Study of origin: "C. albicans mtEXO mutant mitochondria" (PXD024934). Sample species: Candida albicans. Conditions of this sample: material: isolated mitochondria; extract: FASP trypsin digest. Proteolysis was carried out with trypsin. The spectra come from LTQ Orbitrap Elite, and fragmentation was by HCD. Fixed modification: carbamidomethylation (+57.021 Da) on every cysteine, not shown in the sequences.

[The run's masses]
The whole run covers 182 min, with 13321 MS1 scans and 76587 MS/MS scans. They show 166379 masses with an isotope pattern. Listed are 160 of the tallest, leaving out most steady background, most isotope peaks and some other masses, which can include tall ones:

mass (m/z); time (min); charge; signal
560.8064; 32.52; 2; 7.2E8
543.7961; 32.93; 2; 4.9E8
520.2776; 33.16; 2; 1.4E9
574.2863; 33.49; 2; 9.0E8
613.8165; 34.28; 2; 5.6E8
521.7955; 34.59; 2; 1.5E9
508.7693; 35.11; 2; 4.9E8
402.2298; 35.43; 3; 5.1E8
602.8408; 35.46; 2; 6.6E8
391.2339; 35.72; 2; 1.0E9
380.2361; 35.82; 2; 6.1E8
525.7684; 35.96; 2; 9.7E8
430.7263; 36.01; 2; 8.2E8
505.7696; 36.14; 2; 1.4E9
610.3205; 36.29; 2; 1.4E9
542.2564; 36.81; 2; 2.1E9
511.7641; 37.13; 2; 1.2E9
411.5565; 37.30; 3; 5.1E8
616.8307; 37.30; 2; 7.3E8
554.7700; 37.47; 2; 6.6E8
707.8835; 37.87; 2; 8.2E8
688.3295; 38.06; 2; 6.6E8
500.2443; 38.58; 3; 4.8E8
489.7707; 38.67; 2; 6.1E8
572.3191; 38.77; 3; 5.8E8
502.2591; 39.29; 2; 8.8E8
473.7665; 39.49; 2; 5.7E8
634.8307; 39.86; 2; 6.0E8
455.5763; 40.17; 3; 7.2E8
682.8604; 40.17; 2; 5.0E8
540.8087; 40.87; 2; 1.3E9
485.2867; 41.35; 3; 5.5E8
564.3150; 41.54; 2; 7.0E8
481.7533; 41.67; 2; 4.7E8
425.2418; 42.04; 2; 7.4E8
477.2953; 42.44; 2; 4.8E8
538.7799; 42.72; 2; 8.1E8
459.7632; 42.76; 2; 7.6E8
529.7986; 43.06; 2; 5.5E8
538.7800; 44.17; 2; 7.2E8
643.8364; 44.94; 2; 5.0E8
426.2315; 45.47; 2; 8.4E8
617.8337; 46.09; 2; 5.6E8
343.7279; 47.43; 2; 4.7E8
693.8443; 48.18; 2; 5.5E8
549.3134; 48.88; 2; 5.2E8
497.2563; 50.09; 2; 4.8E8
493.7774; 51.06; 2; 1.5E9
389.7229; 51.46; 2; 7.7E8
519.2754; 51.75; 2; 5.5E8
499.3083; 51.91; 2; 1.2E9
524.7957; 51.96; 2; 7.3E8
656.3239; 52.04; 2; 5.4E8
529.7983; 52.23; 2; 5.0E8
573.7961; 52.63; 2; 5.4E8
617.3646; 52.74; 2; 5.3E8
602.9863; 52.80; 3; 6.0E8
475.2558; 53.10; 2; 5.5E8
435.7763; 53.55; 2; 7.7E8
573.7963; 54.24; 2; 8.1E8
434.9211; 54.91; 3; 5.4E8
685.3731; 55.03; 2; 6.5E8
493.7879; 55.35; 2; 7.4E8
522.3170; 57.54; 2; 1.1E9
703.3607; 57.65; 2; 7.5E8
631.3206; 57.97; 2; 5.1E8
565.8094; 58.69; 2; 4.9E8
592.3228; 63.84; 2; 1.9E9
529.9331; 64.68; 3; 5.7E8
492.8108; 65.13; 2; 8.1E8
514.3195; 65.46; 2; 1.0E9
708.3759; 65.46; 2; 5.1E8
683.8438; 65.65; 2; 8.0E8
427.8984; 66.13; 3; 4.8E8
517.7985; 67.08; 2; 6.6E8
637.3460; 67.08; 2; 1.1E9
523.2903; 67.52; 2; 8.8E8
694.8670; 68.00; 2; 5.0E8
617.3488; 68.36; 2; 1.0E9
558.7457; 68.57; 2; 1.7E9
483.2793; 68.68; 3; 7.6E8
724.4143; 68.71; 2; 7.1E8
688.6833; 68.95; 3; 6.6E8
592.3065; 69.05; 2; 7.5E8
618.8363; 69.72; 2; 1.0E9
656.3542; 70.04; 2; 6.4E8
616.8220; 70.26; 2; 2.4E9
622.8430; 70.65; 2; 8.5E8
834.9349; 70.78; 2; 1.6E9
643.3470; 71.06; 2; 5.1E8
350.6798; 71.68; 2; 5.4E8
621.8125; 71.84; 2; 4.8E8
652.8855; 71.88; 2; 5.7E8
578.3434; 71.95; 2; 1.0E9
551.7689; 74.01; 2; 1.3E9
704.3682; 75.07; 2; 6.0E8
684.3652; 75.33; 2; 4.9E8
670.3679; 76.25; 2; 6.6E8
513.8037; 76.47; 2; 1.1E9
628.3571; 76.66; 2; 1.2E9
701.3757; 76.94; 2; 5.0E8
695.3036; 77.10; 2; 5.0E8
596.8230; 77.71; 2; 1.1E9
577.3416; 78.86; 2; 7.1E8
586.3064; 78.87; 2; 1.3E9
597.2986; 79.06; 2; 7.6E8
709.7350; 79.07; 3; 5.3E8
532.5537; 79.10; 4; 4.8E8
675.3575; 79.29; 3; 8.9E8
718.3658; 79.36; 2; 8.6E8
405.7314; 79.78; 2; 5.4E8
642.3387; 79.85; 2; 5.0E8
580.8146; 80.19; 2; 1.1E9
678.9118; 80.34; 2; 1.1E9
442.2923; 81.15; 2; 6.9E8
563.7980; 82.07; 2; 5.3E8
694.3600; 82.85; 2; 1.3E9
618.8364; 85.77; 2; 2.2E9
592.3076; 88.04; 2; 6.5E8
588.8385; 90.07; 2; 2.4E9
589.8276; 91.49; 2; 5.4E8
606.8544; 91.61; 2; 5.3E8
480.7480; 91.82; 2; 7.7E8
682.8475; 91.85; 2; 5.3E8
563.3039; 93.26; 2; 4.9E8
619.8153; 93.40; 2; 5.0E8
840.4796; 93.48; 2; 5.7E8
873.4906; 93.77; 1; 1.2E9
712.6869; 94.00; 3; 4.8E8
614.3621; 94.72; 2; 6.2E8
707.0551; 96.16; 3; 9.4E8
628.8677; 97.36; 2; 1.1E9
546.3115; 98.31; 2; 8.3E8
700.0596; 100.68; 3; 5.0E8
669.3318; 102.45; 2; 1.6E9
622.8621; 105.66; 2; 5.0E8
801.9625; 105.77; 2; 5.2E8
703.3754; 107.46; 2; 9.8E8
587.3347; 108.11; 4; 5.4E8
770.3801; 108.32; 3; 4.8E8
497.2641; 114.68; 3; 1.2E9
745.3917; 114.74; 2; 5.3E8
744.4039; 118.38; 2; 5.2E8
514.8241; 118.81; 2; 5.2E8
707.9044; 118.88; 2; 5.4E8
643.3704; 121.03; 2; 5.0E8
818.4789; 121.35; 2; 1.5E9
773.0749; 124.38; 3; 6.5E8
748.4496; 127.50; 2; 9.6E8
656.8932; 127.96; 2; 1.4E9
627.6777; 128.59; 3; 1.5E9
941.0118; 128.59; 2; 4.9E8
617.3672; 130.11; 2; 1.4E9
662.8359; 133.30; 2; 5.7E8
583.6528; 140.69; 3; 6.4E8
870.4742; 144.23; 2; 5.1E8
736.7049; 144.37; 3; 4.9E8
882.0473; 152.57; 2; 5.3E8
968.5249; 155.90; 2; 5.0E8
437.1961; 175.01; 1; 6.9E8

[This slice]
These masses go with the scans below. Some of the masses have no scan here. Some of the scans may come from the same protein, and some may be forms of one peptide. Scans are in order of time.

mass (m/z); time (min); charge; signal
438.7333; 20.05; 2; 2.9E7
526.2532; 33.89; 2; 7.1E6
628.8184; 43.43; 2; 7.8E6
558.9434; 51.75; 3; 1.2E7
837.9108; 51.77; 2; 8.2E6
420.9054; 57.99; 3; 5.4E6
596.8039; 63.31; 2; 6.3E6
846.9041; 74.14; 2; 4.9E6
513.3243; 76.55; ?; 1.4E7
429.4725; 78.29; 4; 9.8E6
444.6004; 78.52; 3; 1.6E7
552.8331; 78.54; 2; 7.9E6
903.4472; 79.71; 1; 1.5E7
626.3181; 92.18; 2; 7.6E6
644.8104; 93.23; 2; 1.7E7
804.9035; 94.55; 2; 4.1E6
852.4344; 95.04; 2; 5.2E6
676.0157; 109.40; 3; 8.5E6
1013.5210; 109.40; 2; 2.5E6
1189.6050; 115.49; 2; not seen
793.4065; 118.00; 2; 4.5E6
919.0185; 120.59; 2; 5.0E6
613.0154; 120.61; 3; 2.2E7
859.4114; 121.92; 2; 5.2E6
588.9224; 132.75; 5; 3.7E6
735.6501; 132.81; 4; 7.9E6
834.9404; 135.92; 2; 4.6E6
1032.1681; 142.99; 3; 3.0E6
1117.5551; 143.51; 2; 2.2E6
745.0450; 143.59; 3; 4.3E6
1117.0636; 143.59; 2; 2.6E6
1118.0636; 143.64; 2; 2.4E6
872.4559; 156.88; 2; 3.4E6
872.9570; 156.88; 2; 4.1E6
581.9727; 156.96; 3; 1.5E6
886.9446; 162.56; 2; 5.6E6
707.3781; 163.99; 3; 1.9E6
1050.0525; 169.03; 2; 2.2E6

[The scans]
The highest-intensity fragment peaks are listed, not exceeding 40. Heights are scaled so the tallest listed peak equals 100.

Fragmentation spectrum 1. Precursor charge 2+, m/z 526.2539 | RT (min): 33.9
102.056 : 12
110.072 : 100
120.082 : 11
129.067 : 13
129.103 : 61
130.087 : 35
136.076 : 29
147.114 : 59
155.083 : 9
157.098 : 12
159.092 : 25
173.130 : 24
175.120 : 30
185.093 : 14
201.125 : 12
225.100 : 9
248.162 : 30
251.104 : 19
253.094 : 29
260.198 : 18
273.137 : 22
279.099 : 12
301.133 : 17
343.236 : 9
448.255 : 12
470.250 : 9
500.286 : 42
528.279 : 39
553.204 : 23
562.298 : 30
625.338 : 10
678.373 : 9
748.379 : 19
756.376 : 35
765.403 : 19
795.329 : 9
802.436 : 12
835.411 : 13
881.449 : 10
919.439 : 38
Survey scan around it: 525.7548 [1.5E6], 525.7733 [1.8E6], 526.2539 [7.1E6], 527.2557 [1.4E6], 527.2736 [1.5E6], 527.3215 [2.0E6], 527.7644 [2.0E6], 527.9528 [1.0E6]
Best match: AGSSWNSVSR isolated at M+1 [near certain, 99%]
From: Dck1p (DCK1, A0A1D8PH11)
What each peak is:
y1+ 175.120
y4+ 448.255
y5+ 562.298
y6+ 748.379
y7+ 835.411
b2+ 129.067
y5-NH3++ 273.137
immonium W 159.092

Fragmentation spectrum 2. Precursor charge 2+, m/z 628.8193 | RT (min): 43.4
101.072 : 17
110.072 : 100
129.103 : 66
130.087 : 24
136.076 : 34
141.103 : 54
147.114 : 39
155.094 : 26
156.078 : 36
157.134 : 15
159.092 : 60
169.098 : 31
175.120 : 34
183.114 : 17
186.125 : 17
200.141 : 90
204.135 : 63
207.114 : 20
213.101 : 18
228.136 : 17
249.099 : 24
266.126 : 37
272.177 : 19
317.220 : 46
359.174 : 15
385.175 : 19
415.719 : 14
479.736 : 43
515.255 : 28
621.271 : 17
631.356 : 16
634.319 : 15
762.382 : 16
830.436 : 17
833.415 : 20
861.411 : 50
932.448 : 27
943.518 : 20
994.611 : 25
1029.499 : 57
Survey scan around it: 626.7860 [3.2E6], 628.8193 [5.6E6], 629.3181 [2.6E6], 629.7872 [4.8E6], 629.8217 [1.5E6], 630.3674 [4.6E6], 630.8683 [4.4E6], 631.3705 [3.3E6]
Best match: NLPASEIENNR [very likely, 90%]
From: Dck1p (DCK1, A0A1D8PH11)
What each peak is:
y1+ 175.120
y7+ 861.411
y8+ 932.448
y9+ 1029.499
y9++ 515.255
b2+ 228.136
a2+ 200.141
int. PASE 385.175

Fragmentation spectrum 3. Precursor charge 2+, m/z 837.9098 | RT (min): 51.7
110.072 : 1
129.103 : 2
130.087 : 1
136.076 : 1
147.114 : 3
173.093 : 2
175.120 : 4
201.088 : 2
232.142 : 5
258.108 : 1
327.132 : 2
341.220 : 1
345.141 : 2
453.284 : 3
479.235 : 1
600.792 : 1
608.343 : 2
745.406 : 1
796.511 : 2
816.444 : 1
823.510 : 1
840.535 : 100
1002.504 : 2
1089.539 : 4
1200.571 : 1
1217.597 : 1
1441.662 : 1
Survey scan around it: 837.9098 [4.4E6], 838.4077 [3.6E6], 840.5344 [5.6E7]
Best match: AEGSLQSGEAHNFSIK [near certain, 99%]
From: Dck1p (DCK1, A0A1D8PH11)
What each peak is:
y1+ 147.114
y5+ 608.343
y6+ 745.406
y7+ 816.444
y9+ 1002.504
y10+ 1089.539
y11+ 1217.597
b2+ 201.088
b3+ 258.108
b4+ 345.141
y1-H2O+ 129.103
y1-NH3+ 130.087
y11-NH3+ 1200.571
y11-NH3++ 600.792
b4-H2O+ 327.132
a2+ 173.093
immonium H 110.072

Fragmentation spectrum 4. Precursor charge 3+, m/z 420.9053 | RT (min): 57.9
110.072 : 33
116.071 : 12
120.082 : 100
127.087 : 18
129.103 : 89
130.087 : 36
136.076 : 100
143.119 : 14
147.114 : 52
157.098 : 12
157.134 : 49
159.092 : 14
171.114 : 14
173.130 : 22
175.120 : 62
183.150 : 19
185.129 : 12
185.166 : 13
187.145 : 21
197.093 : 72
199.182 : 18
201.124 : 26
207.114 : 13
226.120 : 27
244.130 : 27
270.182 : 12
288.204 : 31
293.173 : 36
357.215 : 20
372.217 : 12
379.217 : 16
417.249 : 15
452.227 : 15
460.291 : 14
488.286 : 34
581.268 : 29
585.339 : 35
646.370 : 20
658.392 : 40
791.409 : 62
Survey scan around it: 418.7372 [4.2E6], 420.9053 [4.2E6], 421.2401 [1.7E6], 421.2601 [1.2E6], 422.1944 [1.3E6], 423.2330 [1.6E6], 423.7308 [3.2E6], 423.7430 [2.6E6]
Best match: IDKIPIENYR [near certain, 99%]
From: Translation factor GUF1, mitochondrial (GUF1, Q59P53)
What each peak is:
y1+ 175.120
y3+ 452.227
y4+ 581.268
y6+ 791.409
b3+ 357.215
a2+ 201.124
immonium Y 136.076

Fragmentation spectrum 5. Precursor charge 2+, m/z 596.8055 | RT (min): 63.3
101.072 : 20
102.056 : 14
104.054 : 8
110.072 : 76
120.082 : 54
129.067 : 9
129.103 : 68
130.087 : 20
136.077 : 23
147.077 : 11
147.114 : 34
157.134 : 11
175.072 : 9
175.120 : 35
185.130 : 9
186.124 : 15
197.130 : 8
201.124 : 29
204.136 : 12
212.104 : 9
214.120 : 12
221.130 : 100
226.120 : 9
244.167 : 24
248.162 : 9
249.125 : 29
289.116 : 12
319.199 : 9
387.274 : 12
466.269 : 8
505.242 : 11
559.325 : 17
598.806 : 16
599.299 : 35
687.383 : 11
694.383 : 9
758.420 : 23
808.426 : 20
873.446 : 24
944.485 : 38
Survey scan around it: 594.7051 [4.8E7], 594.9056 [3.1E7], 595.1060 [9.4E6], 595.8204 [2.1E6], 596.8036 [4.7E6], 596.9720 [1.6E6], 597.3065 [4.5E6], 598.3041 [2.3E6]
Best match: TFADAQGDVLR [near certain, 99%]
From: methylmalonate-semialdehyde dehydrogenase (CoA acylating) (ALD6, A0A1D8PM94)
What each peak is:
y1+ 175.120
y3+ 387.274
y5+ 559.325
y6+ 687.383
y7+ 758.420
y8+ 873.446
y9+ 944.485
b2+ 249.125
a2+ 221.130
immonium Q 101.072
immonium F 120.082

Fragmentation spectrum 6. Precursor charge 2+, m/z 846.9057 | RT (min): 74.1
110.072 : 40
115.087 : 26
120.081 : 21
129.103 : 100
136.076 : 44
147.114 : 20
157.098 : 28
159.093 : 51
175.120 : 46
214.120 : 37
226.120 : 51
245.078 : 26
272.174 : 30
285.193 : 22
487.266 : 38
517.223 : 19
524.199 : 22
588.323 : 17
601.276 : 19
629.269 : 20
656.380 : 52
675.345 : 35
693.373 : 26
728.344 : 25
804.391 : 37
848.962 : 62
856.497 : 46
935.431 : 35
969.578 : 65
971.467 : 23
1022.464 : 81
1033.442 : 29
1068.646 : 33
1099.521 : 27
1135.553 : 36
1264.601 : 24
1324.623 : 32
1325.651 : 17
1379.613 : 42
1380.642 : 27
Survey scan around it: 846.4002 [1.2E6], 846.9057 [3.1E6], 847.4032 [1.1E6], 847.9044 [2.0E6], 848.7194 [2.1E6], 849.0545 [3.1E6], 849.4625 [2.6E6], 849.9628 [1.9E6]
Best match: GVGVDELSMESTPAGSR isolated at M+1 [near certain, 99%]
From: Dck1p (DCK1, A0A1D8PH11)
What each peak is:
y1+ 175.120
y5+ 487.266
y7+ 675.345
y8+ 804.391
y9+ 935.431
y10+ 1022.464
y11+ 1135.553
y12+ 1264.601
y13+ 1379.613
b2+ 157.098
b3+ 214.120
a2+ 129.103
int. PAG 226.120

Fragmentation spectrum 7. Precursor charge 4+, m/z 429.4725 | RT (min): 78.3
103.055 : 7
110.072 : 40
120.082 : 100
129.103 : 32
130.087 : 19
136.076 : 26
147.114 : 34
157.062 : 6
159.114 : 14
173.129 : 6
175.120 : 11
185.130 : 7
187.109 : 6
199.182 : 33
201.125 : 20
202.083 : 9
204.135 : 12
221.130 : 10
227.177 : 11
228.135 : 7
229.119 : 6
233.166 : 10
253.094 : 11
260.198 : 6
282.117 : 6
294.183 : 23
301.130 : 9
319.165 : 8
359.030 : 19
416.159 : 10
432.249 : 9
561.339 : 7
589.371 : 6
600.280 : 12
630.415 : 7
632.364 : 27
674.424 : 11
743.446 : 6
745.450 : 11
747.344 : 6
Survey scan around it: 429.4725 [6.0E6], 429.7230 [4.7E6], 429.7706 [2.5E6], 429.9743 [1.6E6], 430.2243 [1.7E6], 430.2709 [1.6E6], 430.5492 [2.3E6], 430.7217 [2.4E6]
Best match: FYHDPPSHILVDFK [toss-up, 60%]; or other [toss-up, 40%]
From: Dck1p (DCK1, A0A1D8PH11), if the peptide is right
What each peak is:
y1+ 147.114
y2+ 294.183
b4++ 282.117
y1-H2O+ 129.103
y1-NH3+ 130.087
int. IL-CO 199.182
int. IL 227.177
int. HD 253.094
int. YH 301.130
int. YHD 416.159
immonium H 110.072
immonium F 120.082
immonium Y 136.076

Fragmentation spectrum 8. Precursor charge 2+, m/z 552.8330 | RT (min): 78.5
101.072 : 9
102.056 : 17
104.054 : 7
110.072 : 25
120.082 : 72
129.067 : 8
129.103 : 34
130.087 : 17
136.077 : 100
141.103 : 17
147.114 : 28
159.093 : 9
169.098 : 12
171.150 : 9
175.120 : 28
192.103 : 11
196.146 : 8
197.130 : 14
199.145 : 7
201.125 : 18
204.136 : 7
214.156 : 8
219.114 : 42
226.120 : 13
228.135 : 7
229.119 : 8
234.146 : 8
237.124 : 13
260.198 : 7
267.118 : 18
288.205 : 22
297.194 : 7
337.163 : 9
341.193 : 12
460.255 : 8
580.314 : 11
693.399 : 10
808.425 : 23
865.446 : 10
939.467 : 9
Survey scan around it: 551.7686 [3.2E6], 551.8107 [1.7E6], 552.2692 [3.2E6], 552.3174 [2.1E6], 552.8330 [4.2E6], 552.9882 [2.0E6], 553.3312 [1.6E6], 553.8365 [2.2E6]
Best match: PAGVLNIVHGK [near certain, 99%]
From: methylmalonate-semialdehyde dehydrogenase (CoA acylating) (ALD6, A0A1D8PM94)
What each peak is:
y1+ 147.114
y2+ 204.136
y3+ 341.193
b2+ 169.098
b3+ 226.120
y1-H2O+ 129.103
y1-NH3+ 130.087
a2+ 141.103
immonium H 110.072

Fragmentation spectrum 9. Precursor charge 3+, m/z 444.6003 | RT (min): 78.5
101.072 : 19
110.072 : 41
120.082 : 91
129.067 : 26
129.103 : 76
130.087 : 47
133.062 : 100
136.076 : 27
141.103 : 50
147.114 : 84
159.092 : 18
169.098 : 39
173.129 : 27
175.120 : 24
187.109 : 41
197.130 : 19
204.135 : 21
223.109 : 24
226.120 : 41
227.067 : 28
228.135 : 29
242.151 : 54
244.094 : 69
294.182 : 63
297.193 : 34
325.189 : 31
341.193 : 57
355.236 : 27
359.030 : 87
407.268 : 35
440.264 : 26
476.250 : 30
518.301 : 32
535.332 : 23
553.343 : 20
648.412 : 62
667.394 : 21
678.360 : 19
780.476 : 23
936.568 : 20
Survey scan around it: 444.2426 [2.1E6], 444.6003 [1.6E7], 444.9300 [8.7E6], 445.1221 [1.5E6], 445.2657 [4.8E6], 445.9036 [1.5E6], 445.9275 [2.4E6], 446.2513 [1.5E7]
Relative to scan 8, the neutral mass is about 227.13 Da heavier. The two peak together, so the shorter may have broken off the longer in the ion source. Shared peaks include that scan's y1+, y2+ and y3+.
Best match: AGVPAGVLNIVHGK [near certain, 99%]
From: methylmalonate-semialdehyde dehydrogenase (CoA acylating) (ALD6, A0A1D8PM94)
What each peak is:
y1+ 147.114
y2+ 204.135
y3+ 341.193
y4+ 440.264
y5+ 553.343
y6+ 667.394
y7+ 780.476
y9+ 936.568
b2+ 129.067
b3+ 228.135
b4+ 325.189
y1-H2O+ 129.103
y1-NH3+ 130.087
y2-NH3+ 187.109
a2+ 101.072
a4+ 297.193
int. PAG 226.120
immonium H 110.072

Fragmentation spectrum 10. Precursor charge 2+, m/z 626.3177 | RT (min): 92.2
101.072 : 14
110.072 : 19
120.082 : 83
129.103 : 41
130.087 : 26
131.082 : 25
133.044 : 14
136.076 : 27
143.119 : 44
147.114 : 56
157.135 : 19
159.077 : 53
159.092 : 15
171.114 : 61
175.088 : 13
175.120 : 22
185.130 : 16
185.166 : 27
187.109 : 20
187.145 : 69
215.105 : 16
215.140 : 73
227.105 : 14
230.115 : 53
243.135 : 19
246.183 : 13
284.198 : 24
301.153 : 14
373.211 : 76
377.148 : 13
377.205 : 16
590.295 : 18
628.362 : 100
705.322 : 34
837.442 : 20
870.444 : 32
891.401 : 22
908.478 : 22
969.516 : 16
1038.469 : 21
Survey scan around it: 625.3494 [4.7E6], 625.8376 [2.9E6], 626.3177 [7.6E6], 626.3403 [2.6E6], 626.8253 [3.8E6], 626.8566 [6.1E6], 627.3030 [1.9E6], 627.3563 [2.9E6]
Best match: IENDFFIPEK [very likely, 90%]
From: Dck1p (DCK1, A0A1D8PH11)
What each peak is:
y1+ 147.114
y3+ 373.211
b2+ 243.135
y1-H2O+ 129.103
y1-NH3+ 130.087
a2+ 215.140
int. NDF 377.148
immonium F 120.082

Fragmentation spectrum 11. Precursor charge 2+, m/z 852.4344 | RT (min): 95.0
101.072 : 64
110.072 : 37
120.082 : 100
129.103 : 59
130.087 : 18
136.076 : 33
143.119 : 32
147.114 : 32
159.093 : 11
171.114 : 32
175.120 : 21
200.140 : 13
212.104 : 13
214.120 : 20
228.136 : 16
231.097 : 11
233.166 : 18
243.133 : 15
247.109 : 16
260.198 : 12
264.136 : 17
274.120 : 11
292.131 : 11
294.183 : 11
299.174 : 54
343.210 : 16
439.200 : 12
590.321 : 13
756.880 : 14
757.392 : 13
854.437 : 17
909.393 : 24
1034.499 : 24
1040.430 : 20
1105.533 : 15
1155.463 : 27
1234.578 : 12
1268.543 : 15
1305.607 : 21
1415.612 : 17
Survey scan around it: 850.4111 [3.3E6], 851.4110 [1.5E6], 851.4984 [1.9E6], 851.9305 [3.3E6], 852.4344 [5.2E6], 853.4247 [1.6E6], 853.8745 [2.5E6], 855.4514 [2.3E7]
Best match: GLQVAEAACNVTNDLK isolated at M+1 [near certain, 99%]
From: methylmalonate-semialdehyde dehydrogenase (CoA acylating) (ALD6, A0A1D8PM94)
What each peak is:
y1+ 147.114
y2+ 260.198
y5+ 590.321
y9+ 1034.499
y10+ 1105.533
y11+ 1234.578
y12+ 1305.607
b2+ 171.114
b3+ 299.174
y1-H2O+ 129.103
y1-NH3+ 130.087
a2+ 143.119
immonium Q 101.072

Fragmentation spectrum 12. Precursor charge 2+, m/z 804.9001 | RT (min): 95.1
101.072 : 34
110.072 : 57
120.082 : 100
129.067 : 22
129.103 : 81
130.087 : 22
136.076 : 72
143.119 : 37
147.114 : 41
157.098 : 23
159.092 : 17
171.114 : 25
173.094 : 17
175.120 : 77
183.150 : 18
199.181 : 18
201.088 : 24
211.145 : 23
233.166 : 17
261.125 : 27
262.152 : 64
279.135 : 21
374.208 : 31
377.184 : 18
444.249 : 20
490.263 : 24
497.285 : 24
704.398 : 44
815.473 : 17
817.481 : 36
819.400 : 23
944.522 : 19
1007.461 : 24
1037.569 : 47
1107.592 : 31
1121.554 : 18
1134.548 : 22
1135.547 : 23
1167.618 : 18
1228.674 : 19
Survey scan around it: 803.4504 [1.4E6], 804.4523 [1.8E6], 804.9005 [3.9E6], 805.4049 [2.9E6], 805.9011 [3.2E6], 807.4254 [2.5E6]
Best match: EAAGNEGYITILDSR [near certain, 99%]
From: Dck1p (DCK1, A0A1D8PH11)
What each peak is:
y1+ 175.120
y2+ 262.152
y3+ 377.184
y4+ 490.263
y6+ 704.398
y7+ 817.481
y9+ 1037.569
b2+ 201.088
a2+ 173.094
immonium Y 136.076

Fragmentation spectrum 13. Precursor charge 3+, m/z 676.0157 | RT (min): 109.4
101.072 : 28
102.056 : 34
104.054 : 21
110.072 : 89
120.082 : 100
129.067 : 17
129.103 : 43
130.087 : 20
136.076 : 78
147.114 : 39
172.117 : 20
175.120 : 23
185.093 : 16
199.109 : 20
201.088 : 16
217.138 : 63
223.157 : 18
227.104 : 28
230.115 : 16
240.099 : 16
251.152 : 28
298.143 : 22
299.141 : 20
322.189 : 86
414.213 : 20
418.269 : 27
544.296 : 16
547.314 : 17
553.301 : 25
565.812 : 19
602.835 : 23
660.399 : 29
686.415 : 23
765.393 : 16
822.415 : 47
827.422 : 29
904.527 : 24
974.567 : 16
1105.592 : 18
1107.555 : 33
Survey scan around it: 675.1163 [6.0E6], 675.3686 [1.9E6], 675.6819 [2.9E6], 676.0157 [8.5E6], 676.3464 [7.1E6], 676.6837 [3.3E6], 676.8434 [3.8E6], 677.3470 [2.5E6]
Best match: unassigned

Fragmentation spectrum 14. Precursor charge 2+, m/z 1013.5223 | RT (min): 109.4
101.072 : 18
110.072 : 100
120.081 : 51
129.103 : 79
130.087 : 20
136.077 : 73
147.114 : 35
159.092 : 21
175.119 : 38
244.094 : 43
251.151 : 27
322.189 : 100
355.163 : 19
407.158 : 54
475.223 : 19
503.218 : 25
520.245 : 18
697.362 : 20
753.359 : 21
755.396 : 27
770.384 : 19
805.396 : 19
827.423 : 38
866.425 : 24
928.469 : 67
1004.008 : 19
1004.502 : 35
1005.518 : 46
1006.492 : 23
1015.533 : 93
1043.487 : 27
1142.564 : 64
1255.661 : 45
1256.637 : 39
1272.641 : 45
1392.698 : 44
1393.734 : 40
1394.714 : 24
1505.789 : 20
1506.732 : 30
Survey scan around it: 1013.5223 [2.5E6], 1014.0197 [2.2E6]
Best match: QDYLLHLVDTPGHVDFR isolated at M+1 [near certain, 99%]
From: Translation factor GUF1, mitochondrial (GUF1, Q59P53)
What each peak is:
y1+ 175.119
y2+ 322.189
y7+ 827.423
y8+ 928.469
y9+ 1043.487
y10+ 1142.564
y11+ 1255.661
y12+ 1392.698
y13+ 1505.789
b2+ 244.094
b3+ 407.158
b4+ 520.245
b6+ 770.384
b4-NH3+ 503.218
b6-NH3+ 753.359
a1+ 101.072
parent-H2O++ 1004.008
parent-NH3++ 1004.502
int. LH 251.151
immonium H 110.072
immonium F 120.081
immonium Y 136.077

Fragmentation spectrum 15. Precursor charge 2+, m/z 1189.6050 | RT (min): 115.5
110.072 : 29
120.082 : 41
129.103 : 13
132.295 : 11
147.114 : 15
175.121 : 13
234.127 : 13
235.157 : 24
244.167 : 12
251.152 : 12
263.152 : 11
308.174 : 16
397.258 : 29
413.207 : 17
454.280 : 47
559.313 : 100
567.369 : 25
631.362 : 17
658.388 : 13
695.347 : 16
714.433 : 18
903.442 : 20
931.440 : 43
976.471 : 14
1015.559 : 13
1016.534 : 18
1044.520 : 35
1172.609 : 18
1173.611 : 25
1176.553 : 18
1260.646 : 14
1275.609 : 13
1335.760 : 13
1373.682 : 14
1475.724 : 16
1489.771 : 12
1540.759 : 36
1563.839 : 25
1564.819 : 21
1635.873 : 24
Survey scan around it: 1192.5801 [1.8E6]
Best match: FNSQGIGCNLITGEEVVPSIDK isolated at M+1 [toss-up, 55%]; or other [toss-up, 45%]
From: ATP-dependent RNA helicase SUV3, mitochondrial (SUV3, Q59TB2), if the peptide is right
What each peak is:
y1+ 147.114
y5+ 559.313
y6+ 658.388
y11+ 1173.611
y1-H2O+ 129.103
a2+ 234.127
immonium F 120.082

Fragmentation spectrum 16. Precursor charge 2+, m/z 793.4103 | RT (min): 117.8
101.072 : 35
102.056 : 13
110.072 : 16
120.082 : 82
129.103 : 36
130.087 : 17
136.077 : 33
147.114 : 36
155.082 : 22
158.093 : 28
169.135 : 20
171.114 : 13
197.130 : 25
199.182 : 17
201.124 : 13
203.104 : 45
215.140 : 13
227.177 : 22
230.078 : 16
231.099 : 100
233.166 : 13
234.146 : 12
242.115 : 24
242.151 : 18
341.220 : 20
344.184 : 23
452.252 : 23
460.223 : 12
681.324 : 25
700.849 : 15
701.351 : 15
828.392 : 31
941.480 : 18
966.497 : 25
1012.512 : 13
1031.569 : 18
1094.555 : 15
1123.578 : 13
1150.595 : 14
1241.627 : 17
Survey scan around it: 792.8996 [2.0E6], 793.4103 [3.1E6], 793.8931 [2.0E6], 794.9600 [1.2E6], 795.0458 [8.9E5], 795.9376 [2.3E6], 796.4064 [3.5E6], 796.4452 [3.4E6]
Best match: TEIFQSFEQQLSK isolated at M+1 [very likely, 90%]
From: ATP-dependent RNA helicase SUV3, mitochondrial (SUV3, Q59TB2)
What each peak is:
y1+ 147.114
y2+ 234.146
y8+ 966.497
y9+ 1094.555
y10+ 1241.627
b2+ 231.099
b3+ 344.184
y1-H2O+ 129.103
y1-NH3+ 130.087
a2+ 203.104
immonium Q 101.072
immonium E 102.056
immonium F 120.082

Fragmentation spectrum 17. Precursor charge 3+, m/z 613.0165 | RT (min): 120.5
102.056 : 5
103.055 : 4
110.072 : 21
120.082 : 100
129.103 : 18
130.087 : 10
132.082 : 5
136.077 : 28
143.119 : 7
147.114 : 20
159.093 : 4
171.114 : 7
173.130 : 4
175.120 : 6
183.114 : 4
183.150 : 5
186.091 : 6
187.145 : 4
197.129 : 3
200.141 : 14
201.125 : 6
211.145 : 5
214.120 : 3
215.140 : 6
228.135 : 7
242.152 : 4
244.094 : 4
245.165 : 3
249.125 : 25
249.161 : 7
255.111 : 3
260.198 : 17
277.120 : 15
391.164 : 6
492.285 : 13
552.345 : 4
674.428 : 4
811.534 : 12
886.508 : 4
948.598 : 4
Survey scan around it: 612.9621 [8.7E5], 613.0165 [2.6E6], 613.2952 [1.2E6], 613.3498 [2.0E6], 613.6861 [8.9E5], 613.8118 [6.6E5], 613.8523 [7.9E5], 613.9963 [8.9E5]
Best match: FENINASIHPILLDLK [very likely, 90%]
From: ATP-dependent RNA helicase SUV3, mitochondrial (SUV3, Q59TB2)
What each peak is:
y1+ 147.114
y2+ 260.198
y7+ 811.534
y8+ 948.598
b2+ 277.120
b3+ 391.164
y1-H2O+ 129.103
y1-NH3+ 130.087
a2+ 249.125
int. SI-CO 173.130
int. SI-H2O 183.114
int. PI-CO 183.150
int. NI-CO 200.141
int. SI 201.125
int. PI 211.145
int. NI 228.135
int. EN 244.094
int. PILLD 552.345
immonium E 102.056
immonium H 110.072
immonium F 120.082

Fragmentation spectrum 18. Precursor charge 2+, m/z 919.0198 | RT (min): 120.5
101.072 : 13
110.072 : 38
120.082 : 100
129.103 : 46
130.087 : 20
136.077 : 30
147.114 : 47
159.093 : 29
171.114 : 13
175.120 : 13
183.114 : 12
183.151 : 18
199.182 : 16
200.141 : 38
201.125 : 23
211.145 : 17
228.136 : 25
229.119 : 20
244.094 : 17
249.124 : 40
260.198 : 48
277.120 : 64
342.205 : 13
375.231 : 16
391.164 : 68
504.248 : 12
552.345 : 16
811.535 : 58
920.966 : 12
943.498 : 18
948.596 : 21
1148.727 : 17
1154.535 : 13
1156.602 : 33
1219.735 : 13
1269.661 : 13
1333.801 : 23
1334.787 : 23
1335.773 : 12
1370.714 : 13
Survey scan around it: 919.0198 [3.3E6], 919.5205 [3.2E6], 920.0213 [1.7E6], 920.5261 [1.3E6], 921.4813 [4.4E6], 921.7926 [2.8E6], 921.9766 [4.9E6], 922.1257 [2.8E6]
The same neutral mass as scan 17, in a different charge state and at about the same time. The peaks in common include that scan's b2+, b3+, y1+, y2+, y7+ and y8+.
Best match: FENINASIHPILLDLK [near certain, 99%]
From: ATP-dependent RNA helicase SUV3, mitochondrial (SUV3, Q59TB2)
What each peak is:
y1+ 147.114
y2+ 260.198
y3+ 375.231
y7+ 811.535
y8+ 948.596
y10+ 1148.727
y11+ 1219.735
y12+ 1333.801
b2+ 277.120
b3+ 391.164
b4+ 504.248
y1-H2O+ 129.103
y1-NH3+ 130.087
a2+ 249.124
int. SI-H2O 183.114
int. PI-CO 183.151
int. NI-CO 200.141
int. SI 201.125
int. PI 211.145
int. NI 228.136
int. LD 229.119
int. EN 244.094
int. LLD 342.205
int. PILLD 552.345
immonium H 110.072
immonium F 120.082

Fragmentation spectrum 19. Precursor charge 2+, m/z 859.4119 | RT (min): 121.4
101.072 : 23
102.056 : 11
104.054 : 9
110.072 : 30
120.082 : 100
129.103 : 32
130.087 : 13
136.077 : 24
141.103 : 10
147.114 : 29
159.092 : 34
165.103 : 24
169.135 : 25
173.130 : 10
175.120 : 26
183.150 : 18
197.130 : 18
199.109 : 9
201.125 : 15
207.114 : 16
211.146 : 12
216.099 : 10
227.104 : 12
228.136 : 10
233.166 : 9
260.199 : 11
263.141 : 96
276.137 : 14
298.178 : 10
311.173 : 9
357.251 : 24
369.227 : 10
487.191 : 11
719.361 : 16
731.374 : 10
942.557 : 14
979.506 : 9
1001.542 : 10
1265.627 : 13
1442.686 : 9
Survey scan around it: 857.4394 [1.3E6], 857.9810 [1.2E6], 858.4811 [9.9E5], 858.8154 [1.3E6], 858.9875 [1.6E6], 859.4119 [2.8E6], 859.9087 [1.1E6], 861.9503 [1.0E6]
Best match: FQSDNFFISELDQK [very likely, 90%]
From: ATP-dependent RNA helicase SUV3, mitochondrial (SUV3, Q59TB2)
What each peak is:
y1+ 147.114
y6+ 719.361
y8+ 979.506
y12+ 1442.686
b2+ 276.137
y1-H2O+ 129.103
y1-NH3+ 130.087
immonium Q 101.072
immonium E 102.056
immonium F 120.082

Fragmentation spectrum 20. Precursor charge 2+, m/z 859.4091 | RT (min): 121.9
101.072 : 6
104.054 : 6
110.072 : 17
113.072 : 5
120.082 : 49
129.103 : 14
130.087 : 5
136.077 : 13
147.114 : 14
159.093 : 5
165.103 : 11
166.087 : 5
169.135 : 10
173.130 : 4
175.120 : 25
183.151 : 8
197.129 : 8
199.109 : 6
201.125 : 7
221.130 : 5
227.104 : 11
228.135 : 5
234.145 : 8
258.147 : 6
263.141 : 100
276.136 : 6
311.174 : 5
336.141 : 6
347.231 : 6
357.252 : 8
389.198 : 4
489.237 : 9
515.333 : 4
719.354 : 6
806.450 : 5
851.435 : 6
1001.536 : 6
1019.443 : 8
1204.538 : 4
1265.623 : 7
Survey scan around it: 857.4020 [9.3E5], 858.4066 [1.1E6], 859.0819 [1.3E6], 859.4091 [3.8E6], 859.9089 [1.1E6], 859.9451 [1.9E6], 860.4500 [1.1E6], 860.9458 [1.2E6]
Same precursor as scan 19. Recurring here: scan 19's b2+, y1+ and y6+.
Best match: FQSDNFFISELDQK [toss-up, 60%]; or other [toss-up, 40%]
From: ATP-dependent RNA helicase SUV3, mitochondrial (SUV3, Q59TB2), if the peptide is right
What each peak is:
y1+ 147.114
y6+ 719.354
b2+ 276.136
y1-H2O+ 129.103
y1-NH3+ 130.087
y2-NH3+ 258.147
immonium Q 101.072
immonium F 120.082

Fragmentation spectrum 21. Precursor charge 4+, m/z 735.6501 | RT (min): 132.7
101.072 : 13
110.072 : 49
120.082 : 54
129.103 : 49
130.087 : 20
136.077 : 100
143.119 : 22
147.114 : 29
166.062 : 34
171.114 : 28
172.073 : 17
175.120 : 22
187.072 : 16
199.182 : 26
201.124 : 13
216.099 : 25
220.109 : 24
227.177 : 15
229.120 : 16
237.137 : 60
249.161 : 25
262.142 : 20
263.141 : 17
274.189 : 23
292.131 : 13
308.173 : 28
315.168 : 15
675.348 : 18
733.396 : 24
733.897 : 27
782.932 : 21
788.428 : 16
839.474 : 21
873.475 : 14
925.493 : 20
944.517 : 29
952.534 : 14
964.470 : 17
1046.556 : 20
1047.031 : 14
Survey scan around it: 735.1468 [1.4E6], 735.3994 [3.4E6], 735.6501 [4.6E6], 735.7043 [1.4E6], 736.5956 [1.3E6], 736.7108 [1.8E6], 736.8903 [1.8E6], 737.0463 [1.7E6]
Best match: VHAVTKPLPTDYIACTAFLHDLLVDK isolated at M+2 [toss-up, 60%]; or other [toss-up, 40%]
From: Dck1p (DCK1, A0A1D8PH11), if the peptide is right
What each peak is:
y1+ 147.114
y2+ 262.142
y7+ 839.474
b2+ 237.137
b3+ 308.173
y1-H2O+ 129.103
y1-NH3+ 130.087
immonium H 110.072
immonium F 120.082
immonium Y 136.077

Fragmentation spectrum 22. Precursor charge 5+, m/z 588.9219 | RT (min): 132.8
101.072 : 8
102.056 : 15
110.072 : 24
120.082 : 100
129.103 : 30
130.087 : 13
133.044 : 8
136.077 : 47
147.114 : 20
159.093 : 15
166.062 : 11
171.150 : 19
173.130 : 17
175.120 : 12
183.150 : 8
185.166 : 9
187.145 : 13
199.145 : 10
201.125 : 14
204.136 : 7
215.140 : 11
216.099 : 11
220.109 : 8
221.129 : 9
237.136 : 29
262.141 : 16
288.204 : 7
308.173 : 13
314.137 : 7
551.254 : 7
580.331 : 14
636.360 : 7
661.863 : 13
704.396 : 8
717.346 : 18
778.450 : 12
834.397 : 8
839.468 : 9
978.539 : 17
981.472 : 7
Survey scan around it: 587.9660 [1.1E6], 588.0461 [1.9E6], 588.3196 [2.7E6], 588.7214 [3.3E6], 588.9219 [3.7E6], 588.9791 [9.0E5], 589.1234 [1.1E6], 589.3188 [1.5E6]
Best match: VHAVTKPLPTDYIACTAFLHDLLVDK isolated at M+3 [very likely, 90%]
From: Dck1p (DCK1, A0A1D8PH11)
What each peak is:
y1+ 147.114
y2+ 262.141
y7+ 839.468
y11++ 636.360
b2+ 237.136
b3+ 308.173
b11++ 580.331
b12++ 661.863
y1-H2O+ 129.103
y1-NH3+ 130.087
int. VT-CO 173.130
int. VT 201.125
int. PTD 314.137
immonium H 110.072
immonium F 120.082
immonium C(cam) 133.044
immonium Y 136.077

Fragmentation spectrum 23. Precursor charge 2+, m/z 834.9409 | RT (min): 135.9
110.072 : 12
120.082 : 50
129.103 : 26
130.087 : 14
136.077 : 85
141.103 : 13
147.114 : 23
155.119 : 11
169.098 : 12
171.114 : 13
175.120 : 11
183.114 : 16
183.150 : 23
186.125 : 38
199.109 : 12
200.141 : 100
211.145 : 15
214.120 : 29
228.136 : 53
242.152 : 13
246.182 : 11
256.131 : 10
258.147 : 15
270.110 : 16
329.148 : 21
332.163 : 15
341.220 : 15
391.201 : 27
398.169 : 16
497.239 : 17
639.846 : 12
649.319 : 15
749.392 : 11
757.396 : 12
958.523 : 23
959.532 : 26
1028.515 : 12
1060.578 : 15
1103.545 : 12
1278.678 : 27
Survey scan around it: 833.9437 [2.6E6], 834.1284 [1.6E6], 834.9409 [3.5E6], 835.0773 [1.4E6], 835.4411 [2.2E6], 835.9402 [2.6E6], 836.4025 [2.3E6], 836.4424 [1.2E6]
Best match: NLYPGDQVFIFEVK [very likely, 90%]
From: Dck1p (DCK1, A0A1D8PH11)
What each peak is:
y1+ 147.114
y2+ 246.182
y11+ 1278.678
y11++ 639.846
b2+ 228.136
b3+ 391.201
y1-H2O+ 129.103
y1-NH3+ 130.087
a2+ 200.141
int. PGD 270.110
int. PGDQ 398.169
int. PGDQV 497.239
immonium F 120.082
immonium Y 136.077

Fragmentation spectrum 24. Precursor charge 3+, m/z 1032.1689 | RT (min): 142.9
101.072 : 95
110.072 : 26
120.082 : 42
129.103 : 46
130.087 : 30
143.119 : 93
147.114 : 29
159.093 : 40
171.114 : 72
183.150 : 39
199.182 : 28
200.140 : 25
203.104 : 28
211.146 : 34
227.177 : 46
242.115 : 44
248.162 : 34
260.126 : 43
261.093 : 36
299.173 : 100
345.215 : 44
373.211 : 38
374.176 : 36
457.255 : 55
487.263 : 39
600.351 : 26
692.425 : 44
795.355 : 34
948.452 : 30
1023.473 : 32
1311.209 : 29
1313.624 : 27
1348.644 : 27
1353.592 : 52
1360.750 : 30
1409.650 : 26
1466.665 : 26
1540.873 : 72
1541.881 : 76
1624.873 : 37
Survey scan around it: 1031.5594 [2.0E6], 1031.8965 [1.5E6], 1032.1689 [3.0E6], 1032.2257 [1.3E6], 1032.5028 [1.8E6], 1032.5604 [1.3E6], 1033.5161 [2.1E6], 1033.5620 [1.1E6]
Best match: GLQVAEAACNVTNDLKGESLEVATDMETK isolated at M+1 [very likely, 85%]; or other [long shot, 15%]
From: methylmalonate-semialdehyde dehydrogenase (CoA acylating) (ALD6, A0A1D8PM94)
What each peak is:
y1+ 147.114
y2+ 248.162
y7+ 795.355
y9+ 1023.473
y13+ 1409.650
y25++ 1348.644
b2+ 171.114
b3+ 299.173
y1-H2O+ 129.103
y1-NH3+ 130.087
a2+ 143.119
immonium Q 101.072

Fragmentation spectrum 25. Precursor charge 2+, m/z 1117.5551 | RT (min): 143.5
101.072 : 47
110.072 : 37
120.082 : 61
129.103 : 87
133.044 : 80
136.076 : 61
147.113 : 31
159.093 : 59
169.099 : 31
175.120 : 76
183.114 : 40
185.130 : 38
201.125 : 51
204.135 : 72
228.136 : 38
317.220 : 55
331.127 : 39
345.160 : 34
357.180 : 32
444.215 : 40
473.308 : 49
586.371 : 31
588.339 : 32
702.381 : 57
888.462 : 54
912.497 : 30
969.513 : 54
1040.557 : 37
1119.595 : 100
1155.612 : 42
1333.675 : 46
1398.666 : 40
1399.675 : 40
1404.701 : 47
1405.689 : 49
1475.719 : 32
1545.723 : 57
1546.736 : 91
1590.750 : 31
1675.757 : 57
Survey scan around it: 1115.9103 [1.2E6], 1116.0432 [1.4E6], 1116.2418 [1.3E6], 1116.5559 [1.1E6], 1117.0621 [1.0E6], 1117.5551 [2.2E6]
Best match: LACSVLN(deam)AACTALWNDGVIGK [very likely, 90%]
From: Dck1p (DCK1, A0A1D8PH11)
What each peak is:
y1+ 147.113
y2+ 204.135
y3+ 317.220
y5+ 473.308
y6+ 588.339
y7+ 702.381
y8+ 888.462
y12+ 1333.675
y13+ 1404.701
b2+ 185.130
b3+ 345.160
y1-H2O+ 129.103
y11-H2O+ 1155.612
immonium C(cam) 133.044
immonium W 159.093

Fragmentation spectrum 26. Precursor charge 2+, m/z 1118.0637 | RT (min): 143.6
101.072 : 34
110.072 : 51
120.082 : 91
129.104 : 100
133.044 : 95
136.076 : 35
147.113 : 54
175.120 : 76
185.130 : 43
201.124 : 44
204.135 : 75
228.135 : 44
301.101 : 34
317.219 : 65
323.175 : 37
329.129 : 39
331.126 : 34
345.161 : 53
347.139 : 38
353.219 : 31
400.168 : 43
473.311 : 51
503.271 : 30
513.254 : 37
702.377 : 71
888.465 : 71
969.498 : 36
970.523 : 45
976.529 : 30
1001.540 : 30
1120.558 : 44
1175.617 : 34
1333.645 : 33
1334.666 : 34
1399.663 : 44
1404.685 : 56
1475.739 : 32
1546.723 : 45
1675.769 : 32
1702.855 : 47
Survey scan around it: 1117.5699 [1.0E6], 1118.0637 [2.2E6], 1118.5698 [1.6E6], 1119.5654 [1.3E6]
Best match: LACSVLNAACTALWNDGVIGK isolated at M+2 [near certain, 98%]
From: Dck1p (DCK1, A0A1D8PH11)
What each peak is:
y1+ 147.113
y2+ 204.135
y3+ 317.219
y5+ 473.311
y7+ 702.377
y8+ 888.465
y9+ 1001.540
y12+ 1333.645
y13+ 1404.685
y14+ 1475.739
y16+ 1702.855
b2+ 185.130
b3+ 345.161
y1-H2O+ 129.104
b5-H2O+ 513.254
int. CSV-H2O 329.129
int. CSV 347.139
immonium C(cam) 133.044

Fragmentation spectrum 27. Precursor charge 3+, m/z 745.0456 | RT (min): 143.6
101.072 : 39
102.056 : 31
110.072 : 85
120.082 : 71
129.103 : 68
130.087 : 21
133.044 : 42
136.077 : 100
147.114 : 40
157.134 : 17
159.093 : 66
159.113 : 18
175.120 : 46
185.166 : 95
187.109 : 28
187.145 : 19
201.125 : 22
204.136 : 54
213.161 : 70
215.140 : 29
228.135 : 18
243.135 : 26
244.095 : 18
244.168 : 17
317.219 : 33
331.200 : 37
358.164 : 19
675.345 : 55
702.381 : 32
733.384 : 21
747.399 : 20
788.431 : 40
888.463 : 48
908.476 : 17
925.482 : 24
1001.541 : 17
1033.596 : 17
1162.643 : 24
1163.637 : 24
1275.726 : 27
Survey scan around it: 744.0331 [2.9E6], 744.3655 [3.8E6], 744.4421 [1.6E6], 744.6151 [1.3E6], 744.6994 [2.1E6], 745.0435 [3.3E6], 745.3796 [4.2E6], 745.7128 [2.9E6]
Against scan 25, this peptide measures about 0.98 Da lighter. The peaks in common include that scan's y1+, y2+, y3+, y7+ and y8+.
Best match: LACSVLNAACTALWNDGVIGK [very likely, 90%]
From: Dck1p (DCK1, A0A1D8PH11)
What each peak is:
y1+ 147.114
y2+ 204.136
y3+ 317.219
y3++ 159.113
y7+ 702.381
y8+ 888.463
y9+ 1001.541
y1-H2O+ 129.103
y1-NH3+ 130.087
y2-NH3+ 187.109
a2+ 157.134
immonium C(cam) 133.044
immonium W 159.093

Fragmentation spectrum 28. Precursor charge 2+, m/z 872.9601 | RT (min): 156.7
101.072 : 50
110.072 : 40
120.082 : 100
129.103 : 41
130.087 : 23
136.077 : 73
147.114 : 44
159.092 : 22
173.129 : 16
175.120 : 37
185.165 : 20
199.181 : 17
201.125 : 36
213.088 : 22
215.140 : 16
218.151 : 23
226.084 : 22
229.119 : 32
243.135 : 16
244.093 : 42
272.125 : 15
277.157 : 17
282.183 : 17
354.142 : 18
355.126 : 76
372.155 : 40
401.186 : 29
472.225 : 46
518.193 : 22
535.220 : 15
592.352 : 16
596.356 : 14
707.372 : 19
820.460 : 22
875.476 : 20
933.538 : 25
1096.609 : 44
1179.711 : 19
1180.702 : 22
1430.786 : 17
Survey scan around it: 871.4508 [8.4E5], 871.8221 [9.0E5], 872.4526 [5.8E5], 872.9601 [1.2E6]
Best match: QDQYLYLLDNFIAK isolated at M+1 [near certain, 99%]
From: Dck1p (DCK1, A0A1D8PH11)
What each peak is:
y1+ 147.114
y2+ 218.151
y5+ 592.352
y6+ 707.372
y7+ 820.460
y8+ 933.538
y9+ 1096.609
b2+ 244.093
b3+ 372.155
b4+ 535.220
y1-H2O+ 129.103
y1-NH3+ 130.087
y2-NH3+ 201.125
y10-H2O++ 596.356
b2-H2O+ 226.084
b3-H2O+ 354.142
b3-NH3+ 355.126
b4-NH3+ 518.193
a1+ 101.072
int. LD 229.119
int. YL 277.157
immonium F 120.082
immonium Y 136.077

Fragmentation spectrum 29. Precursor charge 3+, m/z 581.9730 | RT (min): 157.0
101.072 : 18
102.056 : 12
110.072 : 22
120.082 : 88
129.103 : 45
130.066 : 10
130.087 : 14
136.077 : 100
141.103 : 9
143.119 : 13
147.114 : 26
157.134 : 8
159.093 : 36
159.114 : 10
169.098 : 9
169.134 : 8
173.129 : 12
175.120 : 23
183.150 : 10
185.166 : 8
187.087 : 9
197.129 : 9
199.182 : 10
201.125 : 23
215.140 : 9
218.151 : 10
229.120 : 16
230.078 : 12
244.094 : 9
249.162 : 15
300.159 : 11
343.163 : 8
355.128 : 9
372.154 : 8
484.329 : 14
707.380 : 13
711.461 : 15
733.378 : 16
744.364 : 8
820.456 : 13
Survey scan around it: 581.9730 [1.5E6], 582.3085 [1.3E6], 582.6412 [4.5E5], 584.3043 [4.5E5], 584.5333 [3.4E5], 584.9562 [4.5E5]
Best match: QDQYLYLLDNFIAK [very likely, 90%]
From: Dck1p (DCK1, A0A1D8PH11)
What each peak is:
y1+ 147.114
y2+ 218.151
y6+ 707.380
y7+ 820.456
b2+ 244.094
b3+ 372.154
y1-H2O+ 129.103
y1-NH3+ 130.087
y2-NH3+ 201.125
b3-NH3+ 355.128
a1+ 101.072
int. LD 229.120
int. DN 230.078
int. LDN 343.163
immonium F 120.082
immonium Y 136.077

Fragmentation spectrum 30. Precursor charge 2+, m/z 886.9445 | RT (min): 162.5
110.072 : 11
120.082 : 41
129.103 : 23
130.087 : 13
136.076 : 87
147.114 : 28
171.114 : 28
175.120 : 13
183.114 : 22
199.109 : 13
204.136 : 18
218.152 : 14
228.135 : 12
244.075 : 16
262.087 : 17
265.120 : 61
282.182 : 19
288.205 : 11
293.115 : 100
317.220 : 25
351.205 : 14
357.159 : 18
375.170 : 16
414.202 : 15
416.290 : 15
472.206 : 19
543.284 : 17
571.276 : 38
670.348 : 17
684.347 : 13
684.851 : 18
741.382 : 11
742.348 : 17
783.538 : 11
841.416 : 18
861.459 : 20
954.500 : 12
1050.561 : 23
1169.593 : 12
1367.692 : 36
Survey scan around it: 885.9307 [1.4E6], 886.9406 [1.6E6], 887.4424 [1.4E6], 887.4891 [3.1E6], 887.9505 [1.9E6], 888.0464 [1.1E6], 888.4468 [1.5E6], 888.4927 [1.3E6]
Best match: YEIPTSQLVEDFFGK [near certain, 99%]
From: Translation factor GUF1, mitochondrial (GUF1, Q59P53)
What each peak is:
y1+ 147.114
y2+ 204.136
y3+ 351.205
y6+ 742.348
y7+ 841.416
y8+ 954.500
y10+ 1169.593
y12+ 1367.692
y12++ 684.347
b2+ 293.115
y1-H2O+ 129.103
y1-NH3+ 130.087
a2+ 265.120
int. PT-CO 171.114
int. PT 199.109
int. PTSQ 414.202
immonium F 120.082
immonium Y 136.076
y12++ isotope 684.851

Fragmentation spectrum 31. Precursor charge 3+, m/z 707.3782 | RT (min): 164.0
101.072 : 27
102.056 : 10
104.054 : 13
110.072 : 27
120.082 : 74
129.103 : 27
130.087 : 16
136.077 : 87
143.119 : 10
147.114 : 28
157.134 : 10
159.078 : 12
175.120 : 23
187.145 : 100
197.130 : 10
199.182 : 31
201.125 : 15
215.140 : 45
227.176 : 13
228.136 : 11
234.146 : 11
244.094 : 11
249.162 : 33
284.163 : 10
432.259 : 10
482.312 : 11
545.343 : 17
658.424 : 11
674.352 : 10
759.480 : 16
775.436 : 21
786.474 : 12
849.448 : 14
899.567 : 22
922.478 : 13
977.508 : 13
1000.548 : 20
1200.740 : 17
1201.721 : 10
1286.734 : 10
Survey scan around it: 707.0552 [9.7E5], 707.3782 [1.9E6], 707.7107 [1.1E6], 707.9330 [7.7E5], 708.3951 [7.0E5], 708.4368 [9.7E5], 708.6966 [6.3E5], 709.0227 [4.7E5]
Best match: YLASDFHGEDILTLLSGIR [very likely, 90%]
From: Dck1p (DCK1, A0A1D8PH11)
What each peak is:
y1+ 175.120
y4+ 432.259
y5+ 545.343
y6+ 658.424
y7+ 759.480
y12+ 1286.734
y17++ 922.478
a2+ 249.162
immonium E 102.056
immonium H 110.072
immonium F 120.082
immonium Y 136.077

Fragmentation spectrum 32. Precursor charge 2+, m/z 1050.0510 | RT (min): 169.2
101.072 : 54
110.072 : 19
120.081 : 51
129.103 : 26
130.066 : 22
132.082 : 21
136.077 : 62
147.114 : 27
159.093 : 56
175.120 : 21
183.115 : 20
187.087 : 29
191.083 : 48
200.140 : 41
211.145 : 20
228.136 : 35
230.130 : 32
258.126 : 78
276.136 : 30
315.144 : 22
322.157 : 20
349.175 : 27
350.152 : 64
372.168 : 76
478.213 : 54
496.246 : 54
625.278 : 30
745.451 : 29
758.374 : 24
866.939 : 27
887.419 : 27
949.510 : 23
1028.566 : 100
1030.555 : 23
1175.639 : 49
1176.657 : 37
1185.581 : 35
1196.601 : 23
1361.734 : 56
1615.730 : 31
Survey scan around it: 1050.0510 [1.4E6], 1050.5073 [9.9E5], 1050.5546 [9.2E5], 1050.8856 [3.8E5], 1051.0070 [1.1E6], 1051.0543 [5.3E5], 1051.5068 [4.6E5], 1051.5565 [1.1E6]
Best match: YWQFISVFPGESIGEIVK [very likely, 90%]
From: Dck1p (DCK1, A0A1D8PH11)
What each peak is:
y1+ 147.114
y7+ 745.451
y10+ 1028.566
y11+ 1175.639
y13+ 1361.734
b2+ 350.152
b3+ 478.213
b4+ 625.278
y1-H2O+ 129.103
a2+ 322.157
immonium Q 101.072
immonium F 120.081
immonium Y 136.077
immonium W 159.093
Apparently also in the isolation window: AWNISDDLGQIEYVFSDK/2 at m/z 1050.50, with b2+ 258.126, y3+ 349.175, b3+ 372.168, y4+ 496.246, y6+ 758.374, y7+ 887.419, y10+ 1185.581

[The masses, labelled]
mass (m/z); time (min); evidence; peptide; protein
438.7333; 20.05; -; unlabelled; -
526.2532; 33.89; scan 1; AGSSWNSVSR isolated at M+1; DCK1
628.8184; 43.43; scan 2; NLPASEIENNR; DCK1
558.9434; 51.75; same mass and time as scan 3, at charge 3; AEGSLQSGEAHNFSIK; DCK1
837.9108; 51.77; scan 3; AEGSLQSGEAHNFSIK; DCK1
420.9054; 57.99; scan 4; IDKIPIENYR; GUF1
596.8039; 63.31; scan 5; TFADAQGDVLR; ALD6
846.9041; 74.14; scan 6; GVGVDELSMESTPAGSR isolated at M+1; DCK1
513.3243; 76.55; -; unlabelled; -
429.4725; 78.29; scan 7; FYHDPPSHILVDFK (uncertain); DCK1, if the peptide is right
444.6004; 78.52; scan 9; AGVPAGVLNIVHGK; ALD6
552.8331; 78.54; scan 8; PAGVLNIVHGK; ALD6
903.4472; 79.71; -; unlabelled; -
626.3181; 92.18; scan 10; IENDFFIPEK; DCK1
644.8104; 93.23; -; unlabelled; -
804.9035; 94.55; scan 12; EAAGNEGYITILDSR; DCK1
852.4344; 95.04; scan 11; GLQVAEAACNVTNDLK isolated at M+1; ALD6
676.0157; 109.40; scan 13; unlabelled; -
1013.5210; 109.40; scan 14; QDYLLHLVDTPGHVDFR isolated at M+1; GUF1
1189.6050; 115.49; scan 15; FNSQGIGCNLITGEEVVPSIDK isolated at M+1 (uncertain); SUV3, if the peptide is right
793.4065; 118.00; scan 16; TEIFQSFEQQLSK isolated at M+1; SUV3
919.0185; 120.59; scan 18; FENINASIHPILLDLK; SUV3
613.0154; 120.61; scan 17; FENINASIHPILLDLK; SUV3
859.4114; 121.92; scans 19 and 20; FQSDNFFISELDQK; SUV3
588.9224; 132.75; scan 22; VHAVTKPLPTDYIACTAFLHDLLVDK isolated at M+3; DCK1
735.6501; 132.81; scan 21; VHAVTKPLPTDYIACTAFLHDLLVDK isolated at M+2 (uncertain); DCK1, if the peptide is right
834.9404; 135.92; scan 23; NLYPGDQVFIFEVK; DCK1
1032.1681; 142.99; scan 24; GLQVAEAACNVTNDLKGESLEVATDMETK isolated at M+1; ALD6
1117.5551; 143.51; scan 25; LACSVLN(deam)AACTALWNDGVIGK; DCK1
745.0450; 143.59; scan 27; LACSVLNAACTALWNDGVIGK; DCK1
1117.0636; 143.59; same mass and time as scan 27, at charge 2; LACSVLNAACTALWNDGVIGK; DCK1
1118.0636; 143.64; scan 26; LACSVLNAACTALWNDGVIGK isolated at M+2; DCK1
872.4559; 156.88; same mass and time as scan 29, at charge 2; QDQYLYLLDNFIAK; DCK1
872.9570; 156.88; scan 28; QDQYLYLLDNFIAK isolated at M+1; DCK1
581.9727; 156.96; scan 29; QDQYLYLLDNFIAK; DCK1
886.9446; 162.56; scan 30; YEIPTSQLVEDFFGK; GUF1
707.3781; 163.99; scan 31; YLASDFHGEDILTLLSGIR; DCK1
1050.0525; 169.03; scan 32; YWQFISVFPGESIGEIVK; DCK1

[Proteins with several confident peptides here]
- Scans 1, 2, 3, 6, 10, 12, 22, 23, 25, 26, 27, 28, 29, 31 and 32: 12 peptides of Dck1p (DCK1, A0A1D8PH11). These scans cover residues 34-47, 54-79, 380-390, 435-450, 587-604, 772-785, 807-816, 905-921, 977-997 and 1082-1125 of its 1914 residues. Scans 7 and 21 may belong here too.
- Scans 4, 14 and 30: 3 peptides of Translation factor GUF1, mitochondrial (GUF1, Q59P53). These scans cover residues 51-60, 122-138 and 501-515 of its 654 residues.
- Scans 5, 8, 9, 11 and 24: 5 peptides of methylmalonate-semialdehyde dehydrogenase (CoA acylating) (ALD6, A0A1D8PM94). These scans cover residues 130-169 and 227-240 of its 541 residues.
- Scans 16, 17, 18 and 19: 3 peptides of ATP-dependent RNA helicase SUV3, mitochondrial (SUV3, Q59TB2). These scans cover residues 65-80, 104-116 and 554-567 of its 720 residues. Scans 15 and 20 may belong here too.